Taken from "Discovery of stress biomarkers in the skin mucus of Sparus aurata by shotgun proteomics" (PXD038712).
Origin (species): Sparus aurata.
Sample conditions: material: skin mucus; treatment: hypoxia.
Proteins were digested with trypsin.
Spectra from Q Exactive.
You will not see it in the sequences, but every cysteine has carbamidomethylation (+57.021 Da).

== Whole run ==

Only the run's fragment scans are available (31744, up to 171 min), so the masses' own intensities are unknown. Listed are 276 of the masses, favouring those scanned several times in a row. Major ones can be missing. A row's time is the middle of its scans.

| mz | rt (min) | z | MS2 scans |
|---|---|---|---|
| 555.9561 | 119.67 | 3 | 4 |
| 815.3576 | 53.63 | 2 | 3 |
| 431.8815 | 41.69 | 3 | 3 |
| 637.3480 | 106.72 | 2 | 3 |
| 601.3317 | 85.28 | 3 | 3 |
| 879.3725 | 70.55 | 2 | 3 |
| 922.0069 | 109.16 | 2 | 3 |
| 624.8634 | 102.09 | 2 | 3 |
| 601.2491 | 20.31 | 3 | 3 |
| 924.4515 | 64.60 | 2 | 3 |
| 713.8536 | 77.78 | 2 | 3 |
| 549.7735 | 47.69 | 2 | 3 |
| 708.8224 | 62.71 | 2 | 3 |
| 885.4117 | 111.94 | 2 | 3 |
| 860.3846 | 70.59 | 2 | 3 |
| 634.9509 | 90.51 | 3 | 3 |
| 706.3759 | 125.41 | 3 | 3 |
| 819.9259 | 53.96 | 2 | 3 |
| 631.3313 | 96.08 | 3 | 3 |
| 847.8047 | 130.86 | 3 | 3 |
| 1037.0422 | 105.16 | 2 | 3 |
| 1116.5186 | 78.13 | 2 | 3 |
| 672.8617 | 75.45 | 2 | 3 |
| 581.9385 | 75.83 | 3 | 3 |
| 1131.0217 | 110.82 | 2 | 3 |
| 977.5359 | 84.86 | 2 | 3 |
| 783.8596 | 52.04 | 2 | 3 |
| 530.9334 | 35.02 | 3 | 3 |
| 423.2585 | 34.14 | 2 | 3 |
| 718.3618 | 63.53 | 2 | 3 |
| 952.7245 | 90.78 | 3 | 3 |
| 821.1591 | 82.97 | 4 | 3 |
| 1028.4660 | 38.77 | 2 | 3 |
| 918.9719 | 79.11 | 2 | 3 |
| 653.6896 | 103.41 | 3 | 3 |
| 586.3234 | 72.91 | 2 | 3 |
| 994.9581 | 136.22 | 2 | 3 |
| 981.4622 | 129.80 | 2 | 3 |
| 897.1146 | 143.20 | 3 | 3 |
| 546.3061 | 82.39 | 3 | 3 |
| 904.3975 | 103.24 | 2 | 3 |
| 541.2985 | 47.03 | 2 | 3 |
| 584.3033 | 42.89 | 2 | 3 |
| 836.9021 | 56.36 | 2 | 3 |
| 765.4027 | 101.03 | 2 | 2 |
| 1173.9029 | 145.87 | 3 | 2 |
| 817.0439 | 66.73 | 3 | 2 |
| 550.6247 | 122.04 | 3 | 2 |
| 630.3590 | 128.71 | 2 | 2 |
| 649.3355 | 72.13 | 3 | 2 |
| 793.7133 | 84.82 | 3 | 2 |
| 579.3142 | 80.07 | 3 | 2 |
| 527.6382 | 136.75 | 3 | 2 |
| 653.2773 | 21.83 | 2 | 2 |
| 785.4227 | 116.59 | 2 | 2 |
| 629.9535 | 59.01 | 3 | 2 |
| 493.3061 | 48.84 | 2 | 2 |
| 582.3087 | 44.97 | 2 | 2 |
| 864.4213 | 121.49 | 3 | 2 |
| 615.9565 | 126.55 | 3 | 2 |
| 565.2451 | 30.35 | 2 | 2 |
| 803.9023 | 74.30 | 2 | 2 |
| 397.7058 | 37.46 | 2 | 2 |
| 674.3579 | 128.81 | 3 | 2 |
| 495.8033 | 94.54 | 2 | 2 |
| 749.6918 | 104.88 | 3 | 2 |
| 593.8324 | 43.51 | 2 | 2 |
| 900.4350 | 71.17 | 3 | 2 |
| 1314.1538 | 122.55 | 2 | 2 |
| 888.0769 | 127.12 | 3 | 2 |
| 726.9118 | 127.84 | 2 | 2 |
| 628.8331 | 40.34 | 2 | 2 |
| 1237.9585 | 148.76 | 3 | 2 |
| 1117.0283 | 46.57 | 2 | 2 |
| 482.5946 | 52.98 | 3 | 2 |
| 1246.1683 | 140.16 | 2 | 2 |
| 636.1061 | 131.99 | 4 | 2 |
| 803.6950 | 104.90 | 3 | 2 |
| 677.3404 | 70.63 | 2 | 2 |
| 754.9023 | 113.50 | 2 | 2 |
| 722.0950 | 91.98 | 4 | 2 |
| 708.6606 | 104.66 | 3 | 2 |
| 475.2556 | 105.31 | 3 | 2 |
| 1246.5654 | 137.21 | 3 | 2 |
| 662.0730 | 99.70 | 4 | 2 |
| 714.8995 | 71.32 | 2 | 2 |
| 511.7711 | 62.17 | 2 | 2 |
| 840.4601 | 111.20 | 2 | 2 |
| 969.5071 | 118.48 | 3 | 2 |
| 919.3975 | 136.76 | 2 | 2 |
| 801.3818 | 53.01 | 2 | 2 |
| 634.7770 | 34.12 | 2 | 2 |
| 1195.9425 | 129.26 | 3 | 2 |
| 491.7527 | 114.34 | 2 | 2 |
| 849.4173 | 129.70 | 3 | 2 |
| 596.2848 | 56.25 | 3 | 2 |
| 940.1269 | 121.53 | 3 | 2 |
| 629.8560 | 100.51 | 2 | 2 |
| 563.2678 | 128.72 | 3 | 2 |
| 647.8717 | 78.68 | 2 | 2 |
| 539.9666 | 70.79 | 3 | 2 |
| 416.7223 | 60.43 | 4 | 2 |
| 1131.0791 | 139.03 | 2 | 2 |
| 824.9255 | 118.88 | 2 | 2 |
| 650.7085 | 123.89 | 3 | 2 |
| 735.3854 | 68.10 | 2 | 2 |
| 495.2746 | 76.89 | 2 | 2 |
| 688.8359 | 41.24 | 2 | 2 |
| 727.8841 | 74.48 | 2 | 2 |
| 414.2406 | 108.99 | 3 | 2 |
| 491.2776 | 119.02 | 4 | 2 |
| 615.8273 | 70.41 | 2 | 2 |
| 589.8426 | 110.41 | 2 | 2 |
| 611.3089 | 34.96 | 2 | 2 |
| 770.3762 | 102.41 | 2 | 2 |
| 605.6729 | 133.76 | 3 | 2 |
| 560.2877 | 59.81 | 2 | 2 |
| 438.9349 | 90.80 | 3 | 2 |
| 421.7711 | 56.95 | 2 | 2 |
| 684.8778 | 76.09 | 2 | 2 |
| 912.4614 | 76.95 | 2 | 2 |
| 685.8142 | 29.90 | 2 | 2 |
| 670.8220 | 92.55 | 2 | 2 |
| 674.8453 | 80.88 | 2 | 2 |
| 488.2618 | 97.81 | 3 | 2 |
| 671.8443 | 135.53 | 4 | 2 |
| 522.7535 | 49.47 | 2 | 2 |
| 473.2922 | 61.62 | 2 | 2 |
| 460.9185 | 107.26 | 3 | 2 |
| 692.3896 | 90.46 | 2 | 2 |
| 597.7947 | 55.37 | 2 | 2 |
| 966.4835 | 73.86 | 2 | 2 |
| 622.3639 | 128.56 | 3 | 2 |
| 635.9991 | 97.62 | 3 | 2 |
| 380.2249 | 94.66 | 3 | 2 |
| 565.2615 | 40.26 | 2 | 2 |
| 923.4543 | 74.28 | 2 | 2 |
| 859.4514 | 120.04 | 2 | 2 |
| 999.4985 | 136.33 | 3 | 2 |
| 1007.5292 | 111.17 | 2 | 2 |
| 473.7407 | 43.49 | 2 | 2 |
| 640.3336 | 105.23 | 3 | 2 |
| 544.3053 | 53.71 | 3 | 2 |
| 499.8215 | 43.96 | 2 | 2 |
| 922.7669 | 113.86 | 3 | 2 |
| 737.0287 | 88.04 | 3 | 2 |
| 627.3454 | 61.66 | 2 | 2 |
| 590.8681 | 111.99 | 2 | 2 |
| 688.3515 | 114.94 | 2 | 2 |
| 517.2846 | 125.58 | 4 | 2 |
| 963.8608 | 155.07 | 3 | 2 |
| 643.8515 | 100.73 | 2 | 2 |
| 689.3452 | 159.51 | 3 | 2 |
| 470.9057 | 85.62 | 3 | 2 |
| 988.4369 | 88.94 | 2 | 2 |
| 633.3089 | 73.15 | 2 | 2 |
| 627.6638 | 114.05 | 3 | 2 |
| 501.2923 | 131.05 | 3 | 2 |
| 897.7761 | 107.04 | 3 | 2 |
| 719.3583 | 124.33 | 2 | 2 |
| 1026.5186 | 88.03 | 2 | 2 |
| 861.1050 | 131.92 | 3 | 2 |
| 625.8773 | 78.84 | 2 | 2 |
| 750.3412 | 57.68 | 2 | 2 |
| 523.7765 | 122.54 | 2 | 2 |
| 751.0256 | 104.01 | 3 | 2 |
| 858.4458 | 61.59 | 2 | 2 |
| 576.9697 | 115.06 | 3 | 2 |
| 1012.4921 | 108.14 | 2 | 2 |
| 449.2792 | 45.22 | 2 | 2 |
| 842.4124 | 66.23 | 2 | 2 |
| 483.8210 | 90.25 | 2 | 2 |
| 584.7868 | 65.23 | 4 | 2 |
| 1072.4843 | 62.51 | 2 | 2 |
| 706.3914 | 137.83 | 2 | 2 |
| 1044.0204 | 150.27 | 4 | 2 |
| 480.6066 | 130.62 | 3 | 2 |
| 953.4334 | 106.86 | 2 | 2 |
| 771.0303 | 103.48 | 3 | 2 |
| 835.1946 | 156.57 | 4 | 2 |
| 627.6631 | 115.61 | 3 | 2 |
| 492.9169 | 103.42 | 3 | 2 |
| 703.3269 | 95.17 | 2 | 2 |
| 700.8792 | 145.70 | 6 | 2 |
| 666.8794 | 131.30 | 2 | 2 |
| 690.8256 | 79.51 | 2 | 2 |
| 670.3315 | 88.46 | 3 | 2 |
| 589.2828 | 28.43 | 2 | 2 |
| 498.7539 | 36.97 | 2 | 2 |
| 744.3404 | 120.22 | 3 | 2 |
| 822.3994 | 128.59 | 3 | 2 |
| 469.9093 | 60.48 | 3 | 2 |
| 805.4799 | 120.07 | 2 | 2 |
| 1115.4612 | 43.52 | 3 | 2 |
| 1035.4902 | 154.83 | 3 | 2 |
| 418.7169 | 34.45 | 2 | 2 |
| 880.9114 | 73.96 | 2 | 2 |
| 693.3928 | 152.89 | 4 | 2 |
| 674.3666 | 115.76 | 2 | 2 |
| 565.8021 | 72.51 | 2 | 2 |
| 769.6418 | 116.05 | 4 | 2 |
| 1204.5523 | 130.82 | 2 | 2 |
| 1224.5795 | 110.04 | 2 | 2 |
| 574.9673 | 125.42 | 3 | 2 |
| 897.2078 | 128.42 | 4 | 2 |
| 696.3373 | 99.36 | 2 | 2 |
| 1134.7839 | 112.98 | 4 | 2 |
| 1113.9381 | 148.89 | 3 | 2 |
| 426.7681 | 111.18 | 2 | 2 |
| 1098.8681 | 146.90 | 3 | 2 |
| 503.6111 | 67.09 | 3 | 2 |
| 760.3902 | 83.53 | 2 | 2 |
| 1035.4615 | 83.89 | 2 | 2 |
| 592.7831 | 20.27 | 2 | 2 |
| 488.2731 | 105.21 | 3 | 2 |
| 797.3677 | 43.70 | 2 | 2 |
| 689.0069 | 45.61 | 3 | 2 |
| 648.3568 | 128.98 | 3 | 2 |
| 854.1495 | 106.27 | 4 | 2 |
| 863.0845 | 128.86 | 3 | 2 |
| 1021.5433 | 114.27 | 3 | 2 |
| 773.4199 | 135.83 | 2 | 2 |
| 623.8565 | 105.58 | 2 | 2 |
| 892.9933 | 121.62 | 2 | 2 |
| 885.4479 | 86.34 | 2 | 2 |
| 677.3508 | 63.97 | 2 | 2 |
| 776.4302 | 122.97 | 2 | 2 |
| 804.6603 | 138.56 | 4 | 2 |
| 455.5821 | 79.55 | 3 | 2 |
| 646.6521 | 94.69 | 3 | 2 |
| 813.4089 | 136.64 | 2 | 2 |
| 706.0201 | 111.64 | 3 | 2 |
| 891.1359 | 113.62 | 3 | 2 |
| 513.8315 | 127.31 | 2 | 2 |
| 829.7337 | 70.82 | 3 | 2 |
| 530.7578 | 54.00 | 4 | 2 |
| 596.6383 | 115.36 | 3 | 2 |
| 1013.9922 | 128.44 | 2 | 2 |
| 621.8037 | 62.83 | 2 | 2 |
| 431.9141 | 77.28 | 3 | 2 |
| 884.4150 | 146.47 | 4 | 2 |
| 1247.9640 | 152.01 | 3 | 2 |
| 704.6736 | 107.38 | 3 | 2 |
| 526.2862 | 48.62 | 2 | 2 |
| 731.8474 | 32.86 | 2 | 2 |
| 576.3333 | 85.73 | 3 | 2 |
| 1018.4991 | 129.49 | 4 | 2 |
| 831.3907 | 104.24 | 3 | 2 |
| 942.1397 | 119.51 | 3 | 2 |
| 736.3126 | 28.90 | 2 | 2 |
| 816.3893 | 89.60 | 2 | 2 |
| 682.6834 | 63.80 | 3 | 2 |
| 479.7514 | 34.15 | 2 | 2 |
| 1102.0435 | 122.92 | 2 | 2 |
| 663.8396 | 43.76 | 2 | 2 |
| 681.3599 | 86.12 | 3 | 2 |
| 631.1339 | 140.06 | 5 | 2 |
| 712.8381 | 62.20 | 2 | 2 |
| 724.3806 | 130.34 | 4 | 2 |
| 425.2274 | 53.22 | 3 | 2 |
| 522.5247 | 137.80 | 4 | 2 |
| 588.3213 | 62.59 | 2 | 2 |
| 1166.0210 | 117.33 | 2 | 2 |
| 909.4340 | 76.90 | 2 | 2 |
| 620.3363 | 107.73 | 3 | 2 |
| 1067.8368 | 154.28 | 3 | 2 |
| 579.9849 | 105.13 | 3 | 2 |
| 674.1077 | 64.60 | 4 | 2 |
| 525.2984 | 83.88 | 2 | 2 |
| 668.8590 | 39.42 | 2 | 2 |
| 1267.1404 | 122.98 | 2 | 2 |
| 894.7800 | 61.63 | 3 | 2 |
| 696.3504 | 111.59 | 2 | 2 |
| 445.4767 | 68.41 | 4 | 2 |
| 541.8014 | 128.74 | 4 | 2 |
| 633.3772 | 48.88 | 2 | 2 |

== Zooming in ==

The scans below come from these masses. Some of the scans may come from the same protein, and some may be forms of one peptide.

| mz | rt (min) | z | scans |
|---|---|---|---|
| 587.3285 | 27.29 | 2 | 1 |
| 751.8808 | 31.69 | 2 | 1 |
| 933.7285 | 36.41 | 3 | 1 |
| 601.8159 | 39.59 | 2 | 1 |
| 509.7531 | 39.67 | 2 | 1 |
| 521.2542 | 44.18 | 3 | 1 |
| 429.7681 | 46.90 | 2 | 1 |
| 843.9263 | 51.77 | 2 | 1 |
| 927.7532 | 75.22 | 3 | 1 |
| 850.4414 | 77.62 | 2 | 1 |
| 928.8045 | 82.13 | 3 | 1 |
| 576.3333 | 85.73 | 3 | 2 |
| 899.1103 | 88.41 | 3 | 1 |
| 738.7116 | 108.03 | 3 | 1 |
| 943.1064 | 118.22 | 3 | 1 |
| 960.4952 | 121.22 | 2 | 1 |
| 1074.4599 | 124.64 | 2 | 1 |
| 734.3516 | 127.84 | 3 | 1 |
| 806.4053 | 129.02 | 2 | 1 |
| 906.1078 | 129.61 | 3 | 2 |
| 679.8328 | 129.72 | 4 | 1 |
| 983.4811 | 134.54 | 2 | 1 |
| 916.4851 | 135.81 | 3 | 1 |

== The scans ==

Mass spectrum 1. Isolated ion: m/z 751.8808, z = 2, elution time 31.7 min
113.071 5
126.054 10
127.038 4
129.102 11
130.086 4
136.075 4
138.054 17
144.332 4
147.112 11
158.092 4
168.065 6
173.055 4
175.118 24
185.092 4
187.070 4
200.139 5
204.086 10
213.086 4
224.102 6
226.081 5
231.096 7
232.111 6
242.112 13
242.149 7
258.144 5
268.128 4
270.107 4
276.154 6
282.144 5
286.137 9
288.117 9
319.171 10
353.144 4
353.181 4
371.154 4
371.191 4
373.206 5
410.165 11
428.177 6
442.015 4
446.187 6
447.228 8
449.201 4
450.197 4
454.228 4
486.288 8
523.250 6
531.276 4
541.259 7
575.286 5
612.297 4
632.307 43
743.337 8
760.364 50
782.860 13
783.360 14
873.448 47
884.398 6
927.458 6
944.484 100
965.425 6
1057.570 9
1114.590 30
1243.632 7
Top hit: ASTEGIAIQGQQGSR 99%
From: Nucleoporin 205 (NUP205, A0A671U7X7)
Assignments:
175.118 y1
319.171 y3
447.228 y4
575.286 y5
632.307 y6
760.364 y7
873.448 y8
944.484 y9
1057.570 y10
1114.590 y11
1243.632 y12
446.187 b5
158.092 y1-17
743.337 y7-17
927.458 y9-17
242.112 b3-18
371.154 b4-18
428.177 b5-18
541.259 b6-18
612.297 b7-18
187.070 EG internal
213.086 TE-18 internal
231.096 TE internal
242.149 IQ internal
270.107 TEG-18 internal
288.117 TEG internal
371.191 EGIA internal

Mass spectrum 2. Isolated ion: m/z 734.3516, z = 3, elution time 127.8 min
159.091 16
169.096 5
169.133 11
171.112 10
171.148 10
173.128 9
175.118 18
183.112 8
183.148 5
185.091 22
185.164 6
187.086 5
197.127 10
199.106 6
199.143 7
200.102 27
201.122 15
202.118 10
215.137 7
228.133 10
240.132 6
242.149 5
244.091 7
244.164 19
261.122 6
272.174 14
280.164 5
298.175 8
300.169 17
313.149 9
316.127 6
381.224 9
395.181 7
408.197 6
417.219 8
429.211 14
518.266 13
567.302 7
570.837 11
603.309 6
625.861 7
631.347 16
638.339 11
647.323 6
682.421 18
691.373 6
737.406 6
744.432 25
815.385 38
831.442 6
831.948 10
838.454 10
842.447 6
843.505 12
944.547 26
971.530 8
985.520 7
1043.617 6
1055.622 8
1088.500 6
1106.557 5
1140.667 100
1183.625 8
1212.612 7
Top hit: LWEVQCDSPTFTVAWHPK 99%
From: THO complex subunit 3 (THOC3, A0A671UEL8)
Assignments:
244.164 y2
381.224 y3
567.302 y4
638.339 y5
737.406 y6
838.454 y7
985.520 y8
1183.625 y10
300.169 b2
429.211 b3
272.174 a2
159.091 immonium W

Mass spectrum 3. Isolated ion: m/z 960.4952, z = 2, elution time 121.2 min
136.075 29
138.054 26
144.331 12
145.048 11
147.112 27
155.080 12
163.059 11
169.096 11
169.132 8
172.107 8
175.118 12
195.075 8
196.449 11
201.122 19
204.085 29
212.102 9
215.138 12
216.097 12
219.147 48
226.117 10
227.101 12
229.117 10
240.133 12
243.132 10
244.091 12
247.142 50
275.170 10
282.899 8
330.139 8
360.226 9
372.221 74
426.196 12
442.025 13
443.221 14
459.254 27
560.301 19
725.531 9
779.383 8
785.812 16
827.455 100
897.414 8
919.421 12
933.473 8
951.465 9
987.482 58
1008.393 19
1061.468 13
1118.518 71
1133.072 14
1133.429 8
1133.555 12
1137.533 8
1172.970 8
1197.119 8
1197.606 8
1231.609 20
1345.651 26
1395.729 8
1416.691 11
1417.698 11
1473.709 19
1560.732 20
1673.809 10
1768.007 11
Top hit: FVLSGANIMCPGLTSPGAK 90%
From: Malignant T-cell-amplified sequence (MCTS2, A0A671WDS0)
Assignments:
147.112 y1
275.170 y3
372.221 y4
459.254 y5
560.301 y6
827.455 y9
987.482 y10
1118.518 y11
1231.609 y12
1345.651 y13
1416.691 y14
1473.709 y15
1560.732 y16
1673.809 y17
247.142 b2
360.226 b3
933.473 b9
201.122 y2-17
219.147 a2
155.080 PG internal
215.138 LT internal
216.097 SGA internal
226.117 PGA internal
330.139 SGAN internal
1417.698 y14 M+1

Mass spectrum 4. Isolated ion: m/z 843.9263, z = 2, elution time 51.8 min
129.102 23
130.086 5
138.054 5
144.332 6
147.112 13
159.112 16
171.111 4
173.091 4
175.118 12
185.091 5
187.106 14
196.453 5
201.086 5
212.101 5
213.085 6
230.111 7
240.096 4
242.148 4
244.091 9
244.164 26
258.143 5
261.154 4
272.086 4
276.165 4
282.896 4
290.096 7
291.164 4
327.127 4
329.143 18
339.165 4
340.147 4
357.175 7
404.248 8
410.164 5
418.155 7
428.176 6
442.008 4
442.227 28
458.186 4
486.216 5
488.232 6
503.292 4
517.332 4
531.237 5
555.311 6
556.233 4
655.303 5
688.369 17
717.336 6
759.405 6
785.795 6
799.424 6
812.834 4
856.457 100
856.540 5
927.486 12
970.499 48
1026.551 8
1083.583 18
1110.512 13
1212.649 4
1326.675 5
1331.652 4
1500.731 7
Top hit: SVSSDQLNPAGQNLTR 99%
From: Calmodulin regulated spectrin associated protein family member 3 (CAMSAP3, A0A671XFQ8)
Assignments:
175.118 y1
276.165 y2
503.292 y4
688.369 y6
759.405 y7
856.457 y8
970.499 y9
1083.583 y10
1326.675 y12
1500.731 y14
187.106 b2
717.336 b7
458.186 b5-18
159.112 a2
212.101 NP internal
242.148 QL internal
244.091 DQ internal
272.086 SSD-18 internal
290.096 SSD internal
357.175 DQL internal
418.155 SSDQ internal

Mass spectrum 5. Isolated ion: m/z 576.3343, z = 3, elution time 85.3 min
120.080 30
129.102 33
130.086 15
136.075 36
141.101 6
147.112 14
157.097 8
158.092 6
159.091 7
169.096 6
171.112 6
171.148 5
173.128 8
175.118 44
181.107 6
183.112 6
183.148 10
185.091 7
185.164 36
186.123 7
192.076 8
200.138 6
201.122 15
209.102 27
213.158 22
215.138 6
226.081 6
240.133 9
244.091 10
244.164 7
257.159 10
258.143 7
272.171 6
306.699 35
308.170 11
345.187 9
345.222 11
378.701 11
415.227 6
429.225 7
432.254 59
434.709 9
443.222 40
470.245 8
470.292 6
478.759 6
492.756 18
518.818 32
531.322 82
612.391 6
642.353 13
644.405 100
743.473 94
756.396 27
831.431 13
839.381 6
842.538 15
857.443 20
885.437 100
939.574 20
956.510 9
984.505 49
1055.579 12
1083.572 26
Top hit: no peptide assigned

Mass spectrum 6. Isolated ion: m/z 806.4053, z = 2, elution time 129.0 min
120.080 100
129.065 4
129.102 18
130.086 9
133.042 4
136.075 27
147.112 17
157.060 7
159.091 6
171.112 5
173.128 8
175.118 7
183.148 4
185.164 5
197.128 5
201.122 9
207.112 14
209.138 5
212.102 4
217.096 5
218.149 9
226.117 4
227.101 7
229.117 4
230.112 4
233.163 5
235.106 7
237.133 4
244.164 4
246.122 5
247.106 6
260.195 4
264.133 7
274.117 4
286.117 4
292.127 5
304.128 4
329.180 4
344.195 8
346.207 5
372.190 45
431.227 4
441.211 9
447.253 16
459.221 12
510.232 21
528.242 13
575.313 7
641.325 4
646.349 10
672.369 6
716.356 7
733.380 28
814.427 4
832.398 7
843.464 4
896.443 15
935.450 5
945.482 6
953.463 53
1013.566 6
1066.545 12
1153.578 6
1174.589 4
Top hit: (pyro)-QLFSSLGYSAQTQAK 99%
From: Serpin peptidase inhibitor, clade A (alpha-1 antiproteinase, antitrypsin), member 1 (SERPINA4, A0A671VHN9)
Assignments:
147.112 y1
218.149 y2
346.207 y3
447.253 y4
575.313 y5
646.349 y6
733.380 y7
896.443 y8
953.463 y9
1066.545 y10
1153.578 y11
372.190 b3
459.221 b4
716.356 b7
129.102 y1-18
130.086 y1-17
201.122 y2-17
329.180 y3-17
935.450 y9-18
207.112 b2-18
441.211 b4-18
528.242 b5-18
641.325 b6-18
197.128 a2
344.195 a3
431.227 a4
171.112 LG internal
212.102 QT-18 internal
217.096 FS-18 internal
230.112 QT internal
235.106 FS internal
120.080 immonium F
136.075 immonium Y

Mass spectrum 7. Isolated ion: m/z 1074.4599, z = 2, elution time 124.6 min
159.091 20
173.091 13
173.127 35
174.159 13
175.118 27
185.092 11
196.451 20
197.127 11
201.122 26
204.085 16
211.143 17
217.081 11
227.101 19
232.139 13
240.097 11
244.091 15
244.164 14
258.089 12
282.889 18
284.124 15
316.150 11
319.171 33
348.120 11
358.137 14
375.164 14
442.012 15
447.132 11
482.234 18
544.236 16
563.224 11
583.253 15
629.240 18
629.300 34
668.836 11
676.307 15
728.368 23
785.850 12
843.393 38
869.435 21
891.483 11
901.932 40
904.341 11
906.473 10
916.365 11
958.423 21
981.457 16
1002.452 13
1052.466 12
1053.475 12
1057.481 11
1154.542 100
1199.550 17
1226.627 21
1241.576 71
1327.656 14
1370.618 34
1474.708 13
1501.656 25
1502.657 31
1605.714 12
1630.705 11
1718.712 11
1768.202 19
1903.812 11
Top hit: SIDDSEMESPVDDVFYSGR 99%
From: Nuclear factor 1 (NFIX, A0A671XQZ3)
Assignments:
175.118 y1
232.139 y2
319.171 y3
482.234 y4
629.300 y5
728.368 y6
843.393 y7
958.423 y8
1057.481 y9
1154.542 y10
1241.576 y11
1370.618 y12
1501.656 y13
1630.705 y14
201.122 b2
316.150 b3
629.240 b6-18
173.127 a2
185.092 SP internal
197.127 PV internal
217.081 SE internal
348.120 SEM internal
447.132 DDSE internal
1502.657 y13 M+1

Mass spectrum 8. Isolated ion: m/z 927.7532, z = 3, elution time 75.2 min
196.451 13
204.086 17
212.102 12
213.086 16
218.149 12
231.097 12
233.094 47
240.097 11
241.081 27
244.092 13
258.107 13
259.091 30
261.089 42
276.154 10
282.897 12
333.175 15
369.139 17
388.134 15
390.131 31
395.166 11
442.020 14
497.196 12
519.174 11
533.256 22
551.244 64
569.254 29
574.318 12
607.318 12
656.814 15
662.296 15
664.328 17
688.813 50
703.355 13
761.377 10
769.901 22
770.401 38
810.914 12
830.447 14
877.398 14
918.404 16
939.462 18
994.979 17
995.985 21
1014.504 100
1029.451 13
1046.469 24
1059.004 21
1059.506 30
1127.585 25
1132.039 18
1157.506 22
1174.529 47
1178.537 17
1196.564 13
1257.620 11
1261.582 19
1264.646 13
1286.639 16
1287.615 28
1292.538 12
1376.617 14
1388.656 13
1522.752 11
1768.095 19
Top hit: MEEEEQQEQVEQHLPVEDEANIK 90%
From: Calmodulin regulated spectrin associated protein family member 3 (CAMSAP3, A0A671XFQ8)
Assignments:
574.318 y5
1014.504 y9
1127.585 y10
1264.646 y11
761.377 y13^2
810.914 y14^2
939.462 y16^2
1132.039 y19^2
1196.564 y20^2
261.089 b2
390.131 b3
519.174 b4
994.979 y17-17^2
1059.004 y18-17^2
233.094 a2
388.134 EEE internal
395.166 EQH internal
1059.506 y18-17^2 M+1

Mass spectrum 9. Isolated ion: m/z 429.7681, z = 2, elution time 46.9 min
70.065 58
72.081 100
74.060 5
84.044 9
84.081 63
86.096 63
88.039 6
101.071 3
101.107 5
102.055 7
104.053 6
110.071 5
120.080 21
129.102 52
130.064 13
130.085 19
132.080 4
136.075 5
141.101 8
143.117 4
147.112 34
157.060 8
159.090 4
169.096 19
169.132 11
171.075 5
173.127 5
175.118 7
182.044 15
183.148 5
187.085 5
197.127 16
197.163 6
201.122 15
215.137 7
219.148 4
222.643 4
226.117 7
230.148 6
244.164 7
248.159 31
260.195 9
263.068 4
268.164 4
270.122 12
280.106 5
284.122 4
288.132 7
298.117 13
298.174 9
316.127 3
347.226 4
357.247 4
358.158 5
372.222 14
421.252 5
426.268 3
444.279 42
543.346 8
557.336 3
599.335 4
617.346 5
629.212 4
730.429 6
Top hit: KIEDLLK 50% or KLELDLK 30% or KDIELIK 10%
Another sequence also explains some of the peaks.
From: Dynactin 3 (p22) (DCTN3, A0A671VMD5), if the peptide is right
Assignments (first sequence):
147.112 y1
260.195 y2
617.346 y5
730.429 y6
599.335 b5
129.102 y1-18
130.085 y1-17
101.107 a1
421.252 prec-17^2
84.044 immonium E-18
84.081 immonium K-17
86.096 immonium L/I
88.039 immonium D
102.055 immonium E

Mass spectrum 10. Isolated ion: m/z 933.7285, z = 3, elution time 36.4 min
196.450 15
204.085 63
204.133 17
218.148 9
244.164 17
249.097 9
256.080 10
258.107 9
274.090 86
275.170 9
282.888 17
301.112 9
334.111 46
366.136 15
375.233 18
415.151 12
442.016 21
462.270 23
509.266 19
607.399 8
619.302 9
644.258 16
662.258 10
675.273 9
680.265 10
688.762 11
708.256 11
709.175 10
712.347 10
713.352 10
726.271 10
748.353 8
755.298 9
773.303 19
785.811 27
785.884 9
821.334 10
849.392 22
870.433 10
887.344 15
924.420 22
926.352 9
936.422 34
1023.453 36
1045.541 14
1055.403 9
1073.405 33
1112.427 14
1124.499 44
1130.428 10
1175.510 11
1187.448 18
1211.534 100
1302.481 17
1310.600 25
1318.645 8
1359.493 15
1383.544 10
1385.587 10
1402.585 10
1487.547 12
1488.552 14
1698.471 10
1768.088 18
Top hit: EQRDDEGGGEGGDGQVSTSSTEEDLSR with an M+2 precursor 99%
From: Calmodulin regulated spectrin associated protein family member 3 (CAMSAP3, A0A671XFQ8)
Assignments:
375.233 y3
619.302 y5
849.392 y7
936.422 y8
1023.453 y9
1124.499 y10
1211.534 y11
1310.600 y12
258.107 b2
644.258 b5
773.303 b6
887.344 b8
1073.405 b10
1130.428 b11
1187.448 b12
1302.481 b13
1359.493 b14
1487.547 b15
755.298 b6-18
926.352 b9-18
1055.403 b10-18
1112.427 b11-18
301.112 DGQ internal
1488.552 b15 M+1

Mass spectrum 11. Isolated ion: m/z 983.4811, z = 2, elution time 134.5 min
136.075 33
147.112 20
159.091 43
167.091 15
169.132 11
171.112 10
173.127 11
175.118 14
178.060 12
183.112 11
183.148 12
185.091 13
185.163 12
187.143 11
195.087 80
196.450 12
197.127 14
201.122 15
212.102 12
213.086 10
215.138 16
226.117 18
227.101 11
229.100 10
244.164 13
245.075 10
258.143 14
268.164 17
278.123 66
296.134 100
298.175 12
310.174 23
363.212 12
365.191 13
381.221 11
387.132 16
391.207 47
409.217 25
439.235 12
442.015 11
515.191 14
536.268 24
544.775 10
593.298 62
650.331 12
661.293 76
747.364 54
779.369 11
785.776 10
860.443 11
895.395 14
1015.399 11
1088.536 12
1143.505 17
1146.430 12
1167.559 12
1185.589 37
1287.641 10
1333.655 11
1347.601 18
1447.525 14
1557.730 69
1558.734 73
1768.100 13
Top hit: GHTLPLGFTFSFPCEQK 99%
From: Phosphotransferase (LOC115594786, A0A671VCB1)
Assignments:
147.112 y1
661.293 y5
895.395 y7
1143.505 y9
1347.601 y11
1557.730 y13
779.369 y13^2
195.087 b2
296.134 b3
409.217 b4
258.143 y2-17
278.123 b3-18
391.207 b4-18
1287.641 b12-18
167.091 a2
381.221 a4
171.112 LG internal
187.143 TL-28 internal
197.127 TL-18 internal
215.138 TL internal
268.164 PLG internal
387.132 PCE internal
515.191 PCEQ internal
1558.734 y13 M+1

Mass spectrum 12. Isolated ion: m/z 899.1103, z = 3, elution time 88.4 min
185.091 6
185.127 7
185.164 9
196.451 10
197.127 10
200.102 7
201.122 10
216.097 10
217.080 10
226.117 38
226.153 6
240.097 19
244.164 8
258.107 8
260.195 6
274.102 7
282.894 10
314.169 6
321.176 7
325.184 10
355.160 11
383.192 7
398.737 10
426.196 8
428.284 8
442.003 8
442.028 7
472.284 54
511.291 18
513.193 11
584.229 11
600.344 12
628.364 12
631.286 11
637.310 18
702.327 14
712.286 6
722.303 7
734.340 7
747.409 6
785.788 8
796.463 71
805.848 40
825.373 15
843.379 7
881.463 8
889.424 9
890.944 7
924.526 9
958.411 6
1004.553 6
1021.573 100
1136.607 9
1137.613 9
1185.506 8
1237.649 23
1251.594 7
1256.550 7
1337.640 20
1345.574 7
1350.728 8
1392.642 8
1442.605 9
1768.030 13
Top hit: EQTDGAQIDTSQAITDPQPVQPSLR 90%
From: Calmodulin regulated spectrin associated protein family member 3 (CAMSAP3, A0A671XFQ8)
Assignments:
472.284 y4
600.344 y5
796.463 y7
398.737 y7^2
924.526 y8
1021.573 y9
511.291 y9^2
1136.607 y10
1237.649 y11
1350.728 y12
258.107 b2
843.379 b8
958.411 b9
1345.574 b13
1004.553 y9-17
240.097 b2-18
513.193 b5-18
584.229 b6-18
712.286 b7-18
825.373 b8-18
1256.550 b12-18
185.091 PS internal
185.127 AI internal
197.127 PV internal
200.102 AQ internal
201.122 SL internal
216.097 SQ internal
217.080 TD internal
226.117 PQ internal
274.102 TDG internal
325.184 QPV internal
1137.613 y10 M+1

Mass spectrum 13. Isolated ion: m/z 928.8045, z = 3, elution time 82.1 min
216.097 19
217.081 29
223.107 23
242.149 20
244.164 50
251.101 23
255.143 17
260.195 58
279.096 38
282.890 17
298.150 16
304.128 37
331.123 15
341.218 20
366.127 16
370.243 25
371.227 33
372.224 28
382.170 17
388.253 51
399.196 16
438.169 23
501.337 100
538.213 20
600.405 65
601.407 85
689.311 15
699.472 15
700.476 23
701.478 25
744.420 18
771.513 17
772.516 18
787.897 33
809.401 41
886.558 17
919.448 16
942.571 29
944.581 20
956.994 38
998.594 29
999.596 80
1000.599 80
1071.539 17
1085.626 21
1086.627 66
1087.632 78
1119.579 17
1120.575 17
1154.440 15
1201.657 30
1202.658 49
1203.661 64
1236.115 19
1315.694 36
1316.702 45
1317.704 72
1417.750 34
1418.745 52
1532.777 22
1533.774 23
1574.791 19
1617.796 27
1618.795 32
Top hit: none found

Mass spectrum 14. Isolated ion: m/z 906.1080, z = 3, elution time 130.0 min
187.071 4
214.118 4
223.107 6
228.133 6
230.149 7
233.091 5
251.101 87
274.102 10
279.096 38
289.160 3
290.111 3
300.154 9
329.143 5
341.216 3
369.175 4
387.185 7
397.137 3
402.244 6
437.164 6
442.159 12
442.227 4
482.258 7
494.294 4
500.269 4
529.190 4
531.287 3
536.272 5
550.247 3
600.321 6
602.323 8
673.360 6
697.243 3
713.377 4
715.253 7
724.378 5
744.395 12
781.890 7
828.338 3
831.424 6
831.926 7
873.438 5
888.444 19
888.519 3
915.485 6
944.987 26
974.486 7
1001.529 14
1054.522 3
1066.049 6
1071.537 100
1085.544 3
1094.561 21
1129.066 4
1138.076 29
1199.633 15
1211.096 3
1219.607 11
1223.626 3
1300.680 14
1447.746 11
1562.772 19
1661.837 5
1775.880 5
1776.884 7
Top hit: DYYSGEILNVDFTKPTEAAAEINR 99%
From: Serpin peptidase inhibitor, clade A (alpha-1 antiproteinase, antitrypsin), member 1 (SERPINA4, A0A671VHN9)
Assignments:
289.160 y2
402.244 y3
531.287 y4
602.323 y5
673.360 y6
744.395 y7
873.438 y8
974.486 y9
1071.537 y10
536.272 y10^2
1199.633 y11
600.321 y11^2
1300.680 y12
1447.746 y13
724.378 y13^2
1562.772 y14
781.890 y14^2
1661.837 y15
831.424 y15^2
1775.880 y16
888.444 y16^2
944.987 y17^2
1001.529 y18^2
1066.049 y19^2
1094.561 y20^2
1138.076 y21^2
1219.607 y22^2
279.096 b2
442.159 b3
529.190 b4
715.253 b6
828.338 b7
1129.066 y21-18^2
1211.096 y22-17^2
697.243 b6-18
251.101 a2
187.071 GE internal
214.118 NV internal
228.133 LN internal
230.149 TK internal
274.102 SGE internal
300.154 GEI internal
329.143 NVD internal
341.216 ILN internal
387.185 SGEI internal
437.164 YSGE internal
442.227 LNVD internal
831.926 y15^2 M+1
1776.884 y16 M+1

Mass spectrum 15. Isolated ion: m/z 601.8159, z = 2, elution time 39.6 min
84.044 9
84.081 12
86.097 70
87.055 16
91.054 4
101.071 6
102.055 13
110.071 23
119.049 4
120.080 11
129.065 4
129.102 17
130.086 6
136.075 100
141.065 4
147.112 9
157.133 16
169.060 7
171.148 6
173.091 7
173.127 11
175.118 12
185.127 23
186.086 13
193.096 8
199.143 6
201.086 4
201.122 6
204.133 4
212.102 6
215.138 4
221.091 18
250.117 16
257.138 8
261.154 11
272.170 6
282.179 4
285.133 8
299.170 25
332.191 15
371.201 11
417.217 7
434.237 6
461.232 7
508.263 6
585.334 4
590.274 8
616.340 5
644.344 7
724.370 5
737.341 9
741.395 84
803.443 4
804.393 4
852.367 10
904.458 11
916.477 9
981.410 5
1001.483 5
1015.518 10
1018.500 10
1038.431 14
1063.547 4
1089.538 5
Top hit: IANYPNIQNR 99%
From: Nucleoporin 205 (NUP205, A0A671U7X7)
Assignments:
175.118 y1
417.217 y3
644.344 y5
741.395 y6
371.201 y6^2
904.458 y7
1018.500 y8
1089.538 y9
185.127 b2
299.170 b3
724.370 y6-17
1001.483 y8-17
157.133 a2
186.086 AN internal
212.102 PN internal
84.044 immonium Q-17
86.097 immonium L/I
87.055 immonium N
101.071 immonium Q
136.075 immonium Y
Probably co-isolated: YGEDFEEAGGK, charge 2, m/z 601.25; its peaks: y1 147.112, y2 204.133, b2 221.091, y3 261.154, y4 332.191, y5 461.232, y6 590.274, y7 737.341, y8 852.367, y9 981.410, y10 1038.431

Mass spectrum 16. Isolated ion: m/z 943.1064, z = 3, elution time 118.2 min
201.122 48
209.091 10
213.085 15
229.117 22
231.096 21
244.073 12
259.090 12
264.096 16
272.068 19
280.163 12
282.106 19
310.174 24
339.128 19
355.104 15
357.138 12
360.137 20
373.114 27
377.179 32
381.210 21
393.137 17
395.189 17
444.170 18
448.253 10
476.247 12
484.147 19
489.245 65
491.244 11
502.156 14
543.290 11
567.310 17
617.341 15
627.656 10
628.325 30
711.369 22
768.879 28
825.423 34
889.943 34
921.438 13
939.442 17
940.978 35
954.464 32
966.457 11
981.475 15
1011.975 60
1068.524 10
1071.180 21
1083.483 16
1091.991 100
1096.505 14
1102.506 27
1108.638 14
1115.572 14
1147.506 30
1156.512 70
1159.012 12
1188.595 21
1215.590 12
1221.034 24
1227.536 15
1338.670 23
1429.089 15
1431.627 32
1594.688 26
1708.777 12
Top hit: QPVSVGGSGSTYIYGFMDSNYKPGMGK 90%
From: Proteasome subunit beta (PSMB6, A0A671TWV3)
Assignments:
489.245 y5
617.341 y6
981.475 y9
491.244 y9^2
1096.505 y10
1227.536 y11
1431.627 y13
1594.688 y14
1159.012 y22^2
209.091 b2-17
395.189 b4-17
939.442 b11-18
1102.506 b12-18
1215.590 b13-18

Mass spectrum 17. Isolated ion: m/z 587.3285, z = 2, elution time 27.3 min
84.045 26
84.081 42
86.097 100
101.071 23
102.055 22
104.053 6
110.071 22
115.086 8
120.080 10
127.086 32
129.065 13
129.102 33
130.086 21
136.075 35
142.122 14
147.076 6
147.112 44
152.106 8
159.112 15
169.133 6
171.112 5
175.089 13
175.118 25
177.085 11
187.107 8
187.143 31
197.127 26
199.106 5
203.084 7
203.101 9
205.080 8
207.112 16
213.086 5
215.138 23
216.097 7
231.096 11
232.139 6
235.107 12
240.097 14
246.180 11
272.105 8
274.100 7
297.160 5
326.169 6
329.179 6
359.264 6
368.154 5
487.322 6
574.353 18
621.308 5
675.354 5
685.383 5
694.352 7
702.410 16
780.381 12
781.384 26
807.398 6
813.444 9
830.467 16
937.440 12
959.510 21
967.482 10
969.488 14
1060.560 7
Top hit: LTEQQSQLVK 99%
From: Calmodulin regulated spectrin associated protein family member 3 (CAMSAP3, A0A671XFQ8)
Assignments:
147.112 y1
246.180 y2
359.264 y3
487.322 y4
574.353 y5
702.410 y6
830.467 y7
959.510 y8
1060.560 y9
215.138 b2
129.102 y1-18
130.086 y1-17
685.383 y6-17
813.444 y7-17
197.127 b2-18
326.169 b3-18
187.143 a2
329.179 SQL internal
84.045 immonium E-18
84.081 immonium K-17
86.097 immonium L/I
101.071 immonium Q
102.055 immonium E

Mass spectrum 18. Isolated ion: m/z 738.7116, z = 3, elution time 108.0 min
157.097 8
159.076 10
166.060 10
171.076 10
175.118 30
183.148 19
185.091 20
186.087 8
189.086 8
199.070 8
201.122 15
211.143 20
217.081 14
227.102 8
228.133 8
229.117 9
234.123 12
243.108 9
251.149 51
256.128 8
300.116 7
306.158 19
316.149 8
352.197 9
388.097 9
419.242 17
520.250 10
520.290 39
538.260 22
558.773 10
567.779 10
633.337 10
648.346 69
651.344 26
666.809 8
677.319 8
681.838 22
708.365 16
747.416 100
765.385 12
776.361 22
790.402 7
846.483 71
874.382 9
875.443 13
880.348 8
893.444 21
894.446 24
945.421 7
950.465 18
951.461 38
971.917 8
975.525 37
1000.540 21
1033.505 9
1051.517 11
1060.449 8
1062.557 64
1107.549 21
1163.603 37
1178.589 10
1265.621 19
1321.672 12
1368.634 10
Top hit: LHTADIGGQGTTSEVVQTIMR 99%
From: Isocitrate dehydrogenase [NAD] subunit, mitochondrial (IDH3G, A0A671XPW1)
Assignments:
175.118 y1
306.158 y2
419.242 y3
520.290 y4
648.346 y5
747.416 y6
846.483 y7
975.525 y8
1062.557 y9
1163.603 y10
1321.672 y12
251.149 b2
352.197 b3
538.260 b5
651.344 b6
708.365 b7
765.385 b8
893.444 b9
950.465 b10
1051.517 b11
1368.634 b14
520.250 b5-18
633.337 b6-18
1033.505 b11-18
567.779 b12-18^2
159.076 GT internal
171.076 TS-18 internal
186.087 GQ internal
189.086 TS internal
199.070 SE-18 internal
201.122 DI-28 internal
217.081 SE internal
228.133 VQ internal
229.117 DI internal
243.108 GGQ internal
316.149 SEV internal

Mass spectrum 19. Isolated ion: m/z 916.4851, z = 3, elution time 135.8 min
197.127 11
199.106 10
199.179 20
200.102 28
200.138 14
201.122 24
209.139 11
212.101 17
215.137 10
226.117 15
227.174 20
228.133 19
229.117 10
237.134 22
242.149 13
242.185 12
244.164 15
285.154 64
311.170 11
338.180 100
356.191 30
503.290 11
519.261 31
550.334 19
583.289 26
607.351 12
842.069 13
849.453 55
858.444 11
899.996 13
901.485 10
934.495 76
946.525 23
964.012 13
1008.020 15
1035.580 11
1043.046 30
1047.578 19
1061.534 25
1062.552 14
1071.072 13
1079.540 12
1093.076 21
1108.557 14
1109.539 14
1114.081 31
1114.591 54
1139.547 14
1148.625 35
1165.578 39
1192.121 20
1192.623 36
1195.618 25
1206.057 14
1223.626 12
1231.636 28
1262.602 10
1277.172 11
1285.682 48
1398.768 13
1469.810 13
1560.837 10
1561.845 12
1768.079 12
Top hit: not identified

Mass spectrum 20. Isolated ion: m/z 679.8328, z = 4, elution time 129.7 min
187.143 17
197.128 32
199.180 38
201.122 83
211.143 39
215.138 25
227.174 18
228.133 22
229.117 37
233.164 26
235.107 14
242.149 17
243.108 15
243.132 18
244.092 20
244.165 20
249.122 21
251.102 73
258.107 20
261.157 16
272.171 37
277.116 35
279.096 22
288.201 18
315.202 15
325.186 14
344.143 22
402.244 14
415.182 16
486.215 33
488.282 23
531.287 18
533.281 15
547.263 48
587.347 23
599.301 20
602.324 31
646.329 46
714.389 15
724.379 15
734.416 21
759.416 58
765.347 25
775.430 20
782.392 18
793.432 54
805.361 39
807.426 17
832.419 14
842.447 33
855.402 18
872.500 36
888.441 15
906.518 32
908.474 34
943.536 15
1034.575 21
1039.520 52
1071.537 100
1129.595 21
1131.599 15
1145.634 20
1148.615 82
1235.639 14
The same neutral mass as scan 14, in a different charge state and at about the same time. Recurring here: scan 14's b2, y3, y4, y5, y10, y13^2 and y16^2.
Top hit: DYYSGEILNVDFTKPTEAAAEINR 90%
From: Serpin peptidase inhibitor, clade A (alpha-1 antiproteinase, antitrypsin), member 1 (SERPINA4, A0A671VHN9)
Assignments:
402.244 y3
531.287 y4
602.324 y5
1071.537 y10
724.379 y13^2
888.441 y16^2
279.096 b2
251.102 a2

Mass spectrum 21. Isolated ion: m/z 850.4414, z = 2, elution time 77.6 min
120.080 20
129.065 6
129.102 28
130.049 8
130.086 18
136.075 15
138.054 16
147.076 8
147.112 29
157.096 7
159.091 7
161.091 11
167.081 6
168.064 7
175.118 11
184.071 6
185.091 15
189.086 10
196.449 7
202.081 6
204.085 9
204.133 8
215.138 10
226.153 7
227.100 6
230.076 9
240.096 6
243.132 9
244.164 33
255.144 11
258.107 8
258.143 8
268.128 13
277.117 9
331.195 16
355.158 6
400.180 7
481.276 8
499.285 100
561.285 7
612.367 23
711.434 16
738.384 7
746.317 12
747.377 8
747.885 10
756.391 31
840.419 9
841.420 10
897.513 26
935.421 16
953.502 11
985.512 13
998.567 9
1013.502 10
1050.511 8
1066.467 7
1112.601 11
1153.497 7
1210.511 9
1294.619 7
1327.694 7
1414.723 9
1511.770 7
Top hit: STPSTNNTWVIPASPK 90%
From: Calmodulin regulated spectrin associated protein family member 3 (CAMSAP3, A0A671XFQ8)
Assignments:
147.112 y1
244.164 y2
331.195 y3
499.285 y5
612.367 y6
711.434 y7
897.513 y8
998.567 y9
1112.601 y10
1327.694 y12
1414.723 y13
1511.770 y14
756.391 y14^2
189.086 b2
129.102 y1-18
130.086 y1-17
226.153 y2-18
481.276 y5-18
747.885 y14-17^2
268.128 b3-18
355.158 b4-18
161.091 a2
258.143 a3
841.420 prec-18^2
157.096 PS-28 internal
167.081 PS-18 internal
185.091 PS internal
400.180 PSTN internal
159.091 immonium W

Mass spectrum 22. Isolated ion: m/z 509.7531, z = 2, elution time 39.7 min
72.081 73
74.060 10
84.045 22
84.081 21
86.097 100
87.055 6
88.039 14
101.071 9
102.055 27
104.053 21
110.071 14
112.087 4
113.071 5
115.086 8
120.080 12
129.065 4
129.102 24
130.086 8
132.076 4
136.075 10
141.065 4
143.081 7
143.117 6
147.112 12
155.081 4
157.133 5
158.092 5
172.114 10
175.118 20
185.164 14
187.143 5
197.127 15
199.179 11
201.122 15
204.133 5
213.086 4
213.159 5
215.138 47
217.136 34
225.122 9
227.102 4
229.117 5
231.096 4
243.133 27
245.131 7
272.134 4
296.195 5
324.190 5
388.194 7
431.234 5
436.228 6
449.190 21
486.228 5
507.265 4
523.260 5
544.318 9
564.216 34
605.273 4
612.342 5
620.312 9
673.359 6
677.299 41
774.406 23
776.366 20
Top hit: ELVLDNCR 99%
From: Acidic leucine-rich nuclear phosphoprotein 32 family member (LOC115590221, A0A671UQS4)
Assignments:
175.118 y1
449.190 y3
564.216 y4
677.299 y5
776.366 y6
243.133 b2
158.092 y1-17
436.228 y7-18^2
225.122 b2-18
324.190 b3-18
102.055 a1
215.138 a2
185.164 LV-28 internal
201.122 LD-28 internal
213.159 LV internal
229.117 LD internal
72.081 immonium V
84.045 immonium E-18
86.097 immonium L/I
87.055 immonium N
88.039 immonium D
112.087 immonium R-17

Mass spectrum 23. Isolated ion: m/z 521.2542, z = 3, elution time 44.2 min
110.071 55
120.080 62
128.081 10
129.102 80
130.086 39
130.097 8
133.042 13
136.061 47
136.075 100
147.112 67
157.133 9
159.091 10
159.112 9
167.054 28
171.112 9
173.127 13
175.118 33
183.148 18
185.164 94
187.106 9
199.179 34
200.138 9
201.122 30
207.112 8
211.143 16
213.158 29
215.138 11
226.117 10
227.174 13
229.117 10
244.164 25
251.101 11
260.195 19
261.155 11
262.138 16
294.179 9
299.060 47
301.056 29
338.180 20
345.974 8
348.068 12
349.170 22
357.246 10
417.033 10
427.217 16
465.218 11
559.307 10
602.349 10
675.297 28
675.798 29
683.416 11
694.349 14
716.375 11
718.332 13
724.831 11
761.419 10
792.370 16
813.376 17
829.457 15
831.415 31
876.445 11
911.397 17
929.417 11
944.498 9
Top hit: LVGDFTHDQTVSDK 99%
From: Nucleoporin 205 (NUP205, A0A671U7X7)
Assignments:
147.112 y1
262.138 y2
349.170 y3
792.370 y7
929.417 y8
465.218 y8^2
675.297 y12^2
724.831 y13^2
213.158 b2
129.102 y1-18
130.086 y1-17
185.164 a2
110.071 immonium H
120.080 immonium F
675.798 y12^2 M+1

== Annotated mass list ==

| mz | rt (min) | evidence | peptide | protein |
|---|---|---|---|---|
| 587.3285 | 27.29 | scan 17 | LTEQQSQLVK | CAMSAP3 |
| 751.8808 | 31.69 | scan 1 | ASTEGIAIQGQQGSR | NUP205 |
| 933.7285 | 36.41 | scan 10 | EQRDDEGGGEGGDGQVSTSSTEEDLSR with an M+2 precursor | CAMSAP3 |
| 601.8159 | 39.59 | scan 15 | IANYPNIQNR | NUP205 |
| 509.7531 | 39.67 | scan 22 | ELVLDNCR | Acidic leucine-rich nuclear phosphoprotein 32 family member (A0A671UQS4) |
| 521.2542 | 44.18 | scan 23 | LVGDFTHDQTVSDK | NUP205 |
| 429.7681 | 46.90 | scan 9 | KIEDLLK (uncertain) | DCTN3, if the peptide is right |
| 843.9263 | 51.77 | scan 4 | SVSSDQLNPAGQNLTR | CAMSAP3 |
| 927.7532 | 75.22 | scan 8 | MEEEEQQEQVEQHLPVEDEANIK | CAMSAP3 |
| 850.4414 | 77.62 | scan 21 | STPSTNNTWVIPASPK | CAMSAP3 |
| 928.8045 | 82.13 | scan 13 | unknown | - |
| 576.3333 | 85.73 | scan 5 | unknown | - |
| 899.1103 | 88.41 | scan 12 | EQTDGAQIDTSQAITDPQPVQPSLR | CAMSAP3 |
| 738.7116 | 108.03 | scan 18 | LHTADIGGQGTTSEVVQTIMR | IDH3G |
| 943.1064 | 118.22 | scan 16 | QPVSVGGSGSTYIYGFMDSNYKPGMGK | PSMB6 |
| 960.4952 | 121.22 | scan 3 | FVLSGANIMCPGLTSPGAK | MCTS2 |
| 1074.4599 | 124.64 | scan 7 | SIDDSEMESPVDDVFYSGR | NFIX |
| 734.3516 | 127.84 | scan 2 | LWEVQCDSPTFTVAWHPK | THOC3 |
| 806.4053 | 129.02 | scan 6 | (pyro)-QLFSSLGYSAQTQAK | SERPINA4 |
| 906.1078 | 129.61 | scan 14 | DYYSGEILNVDFTKPTEAAAEINR | SERPINA4 |
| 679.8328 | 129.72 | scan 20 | DYYSGEILNVDFTKPTEAAAEINR | SERPINA4 |
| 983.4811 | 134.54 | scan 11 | GHTLPLGFTFSFPCEQK | Phosphotransferase (A0A671VCB1) |
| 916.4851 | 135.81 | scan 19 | unknown | - |

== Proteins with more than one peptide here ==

- Scans 1, 15 and 23: 3 peptides of Nucleoporin 205 (NUP205, A0A671U7X7). These scans cover residues 70-84 and 923-946 of its 1993 residues.
- Scans 4, 8, 10, 12, 17 and 21: 6 peptides of Calmodulin regulated spectrin associated protein family member 3 (CAMSAP3, A0A671XFQ8). These scans cover residues 186-210, 405-420, 692-718, 728-750, 809-818 and 821-836 of its 1434 residues.
- Scans 6, 14 and 20: 2 peptides of Serpin peptidase inhibitor, clade A (alpha-1 antiproteinase, antitrypsin), member 1 (SERPINA4, A0A671VHN9). These scans cover residues 123-137 and 182-205 of its 440 residues.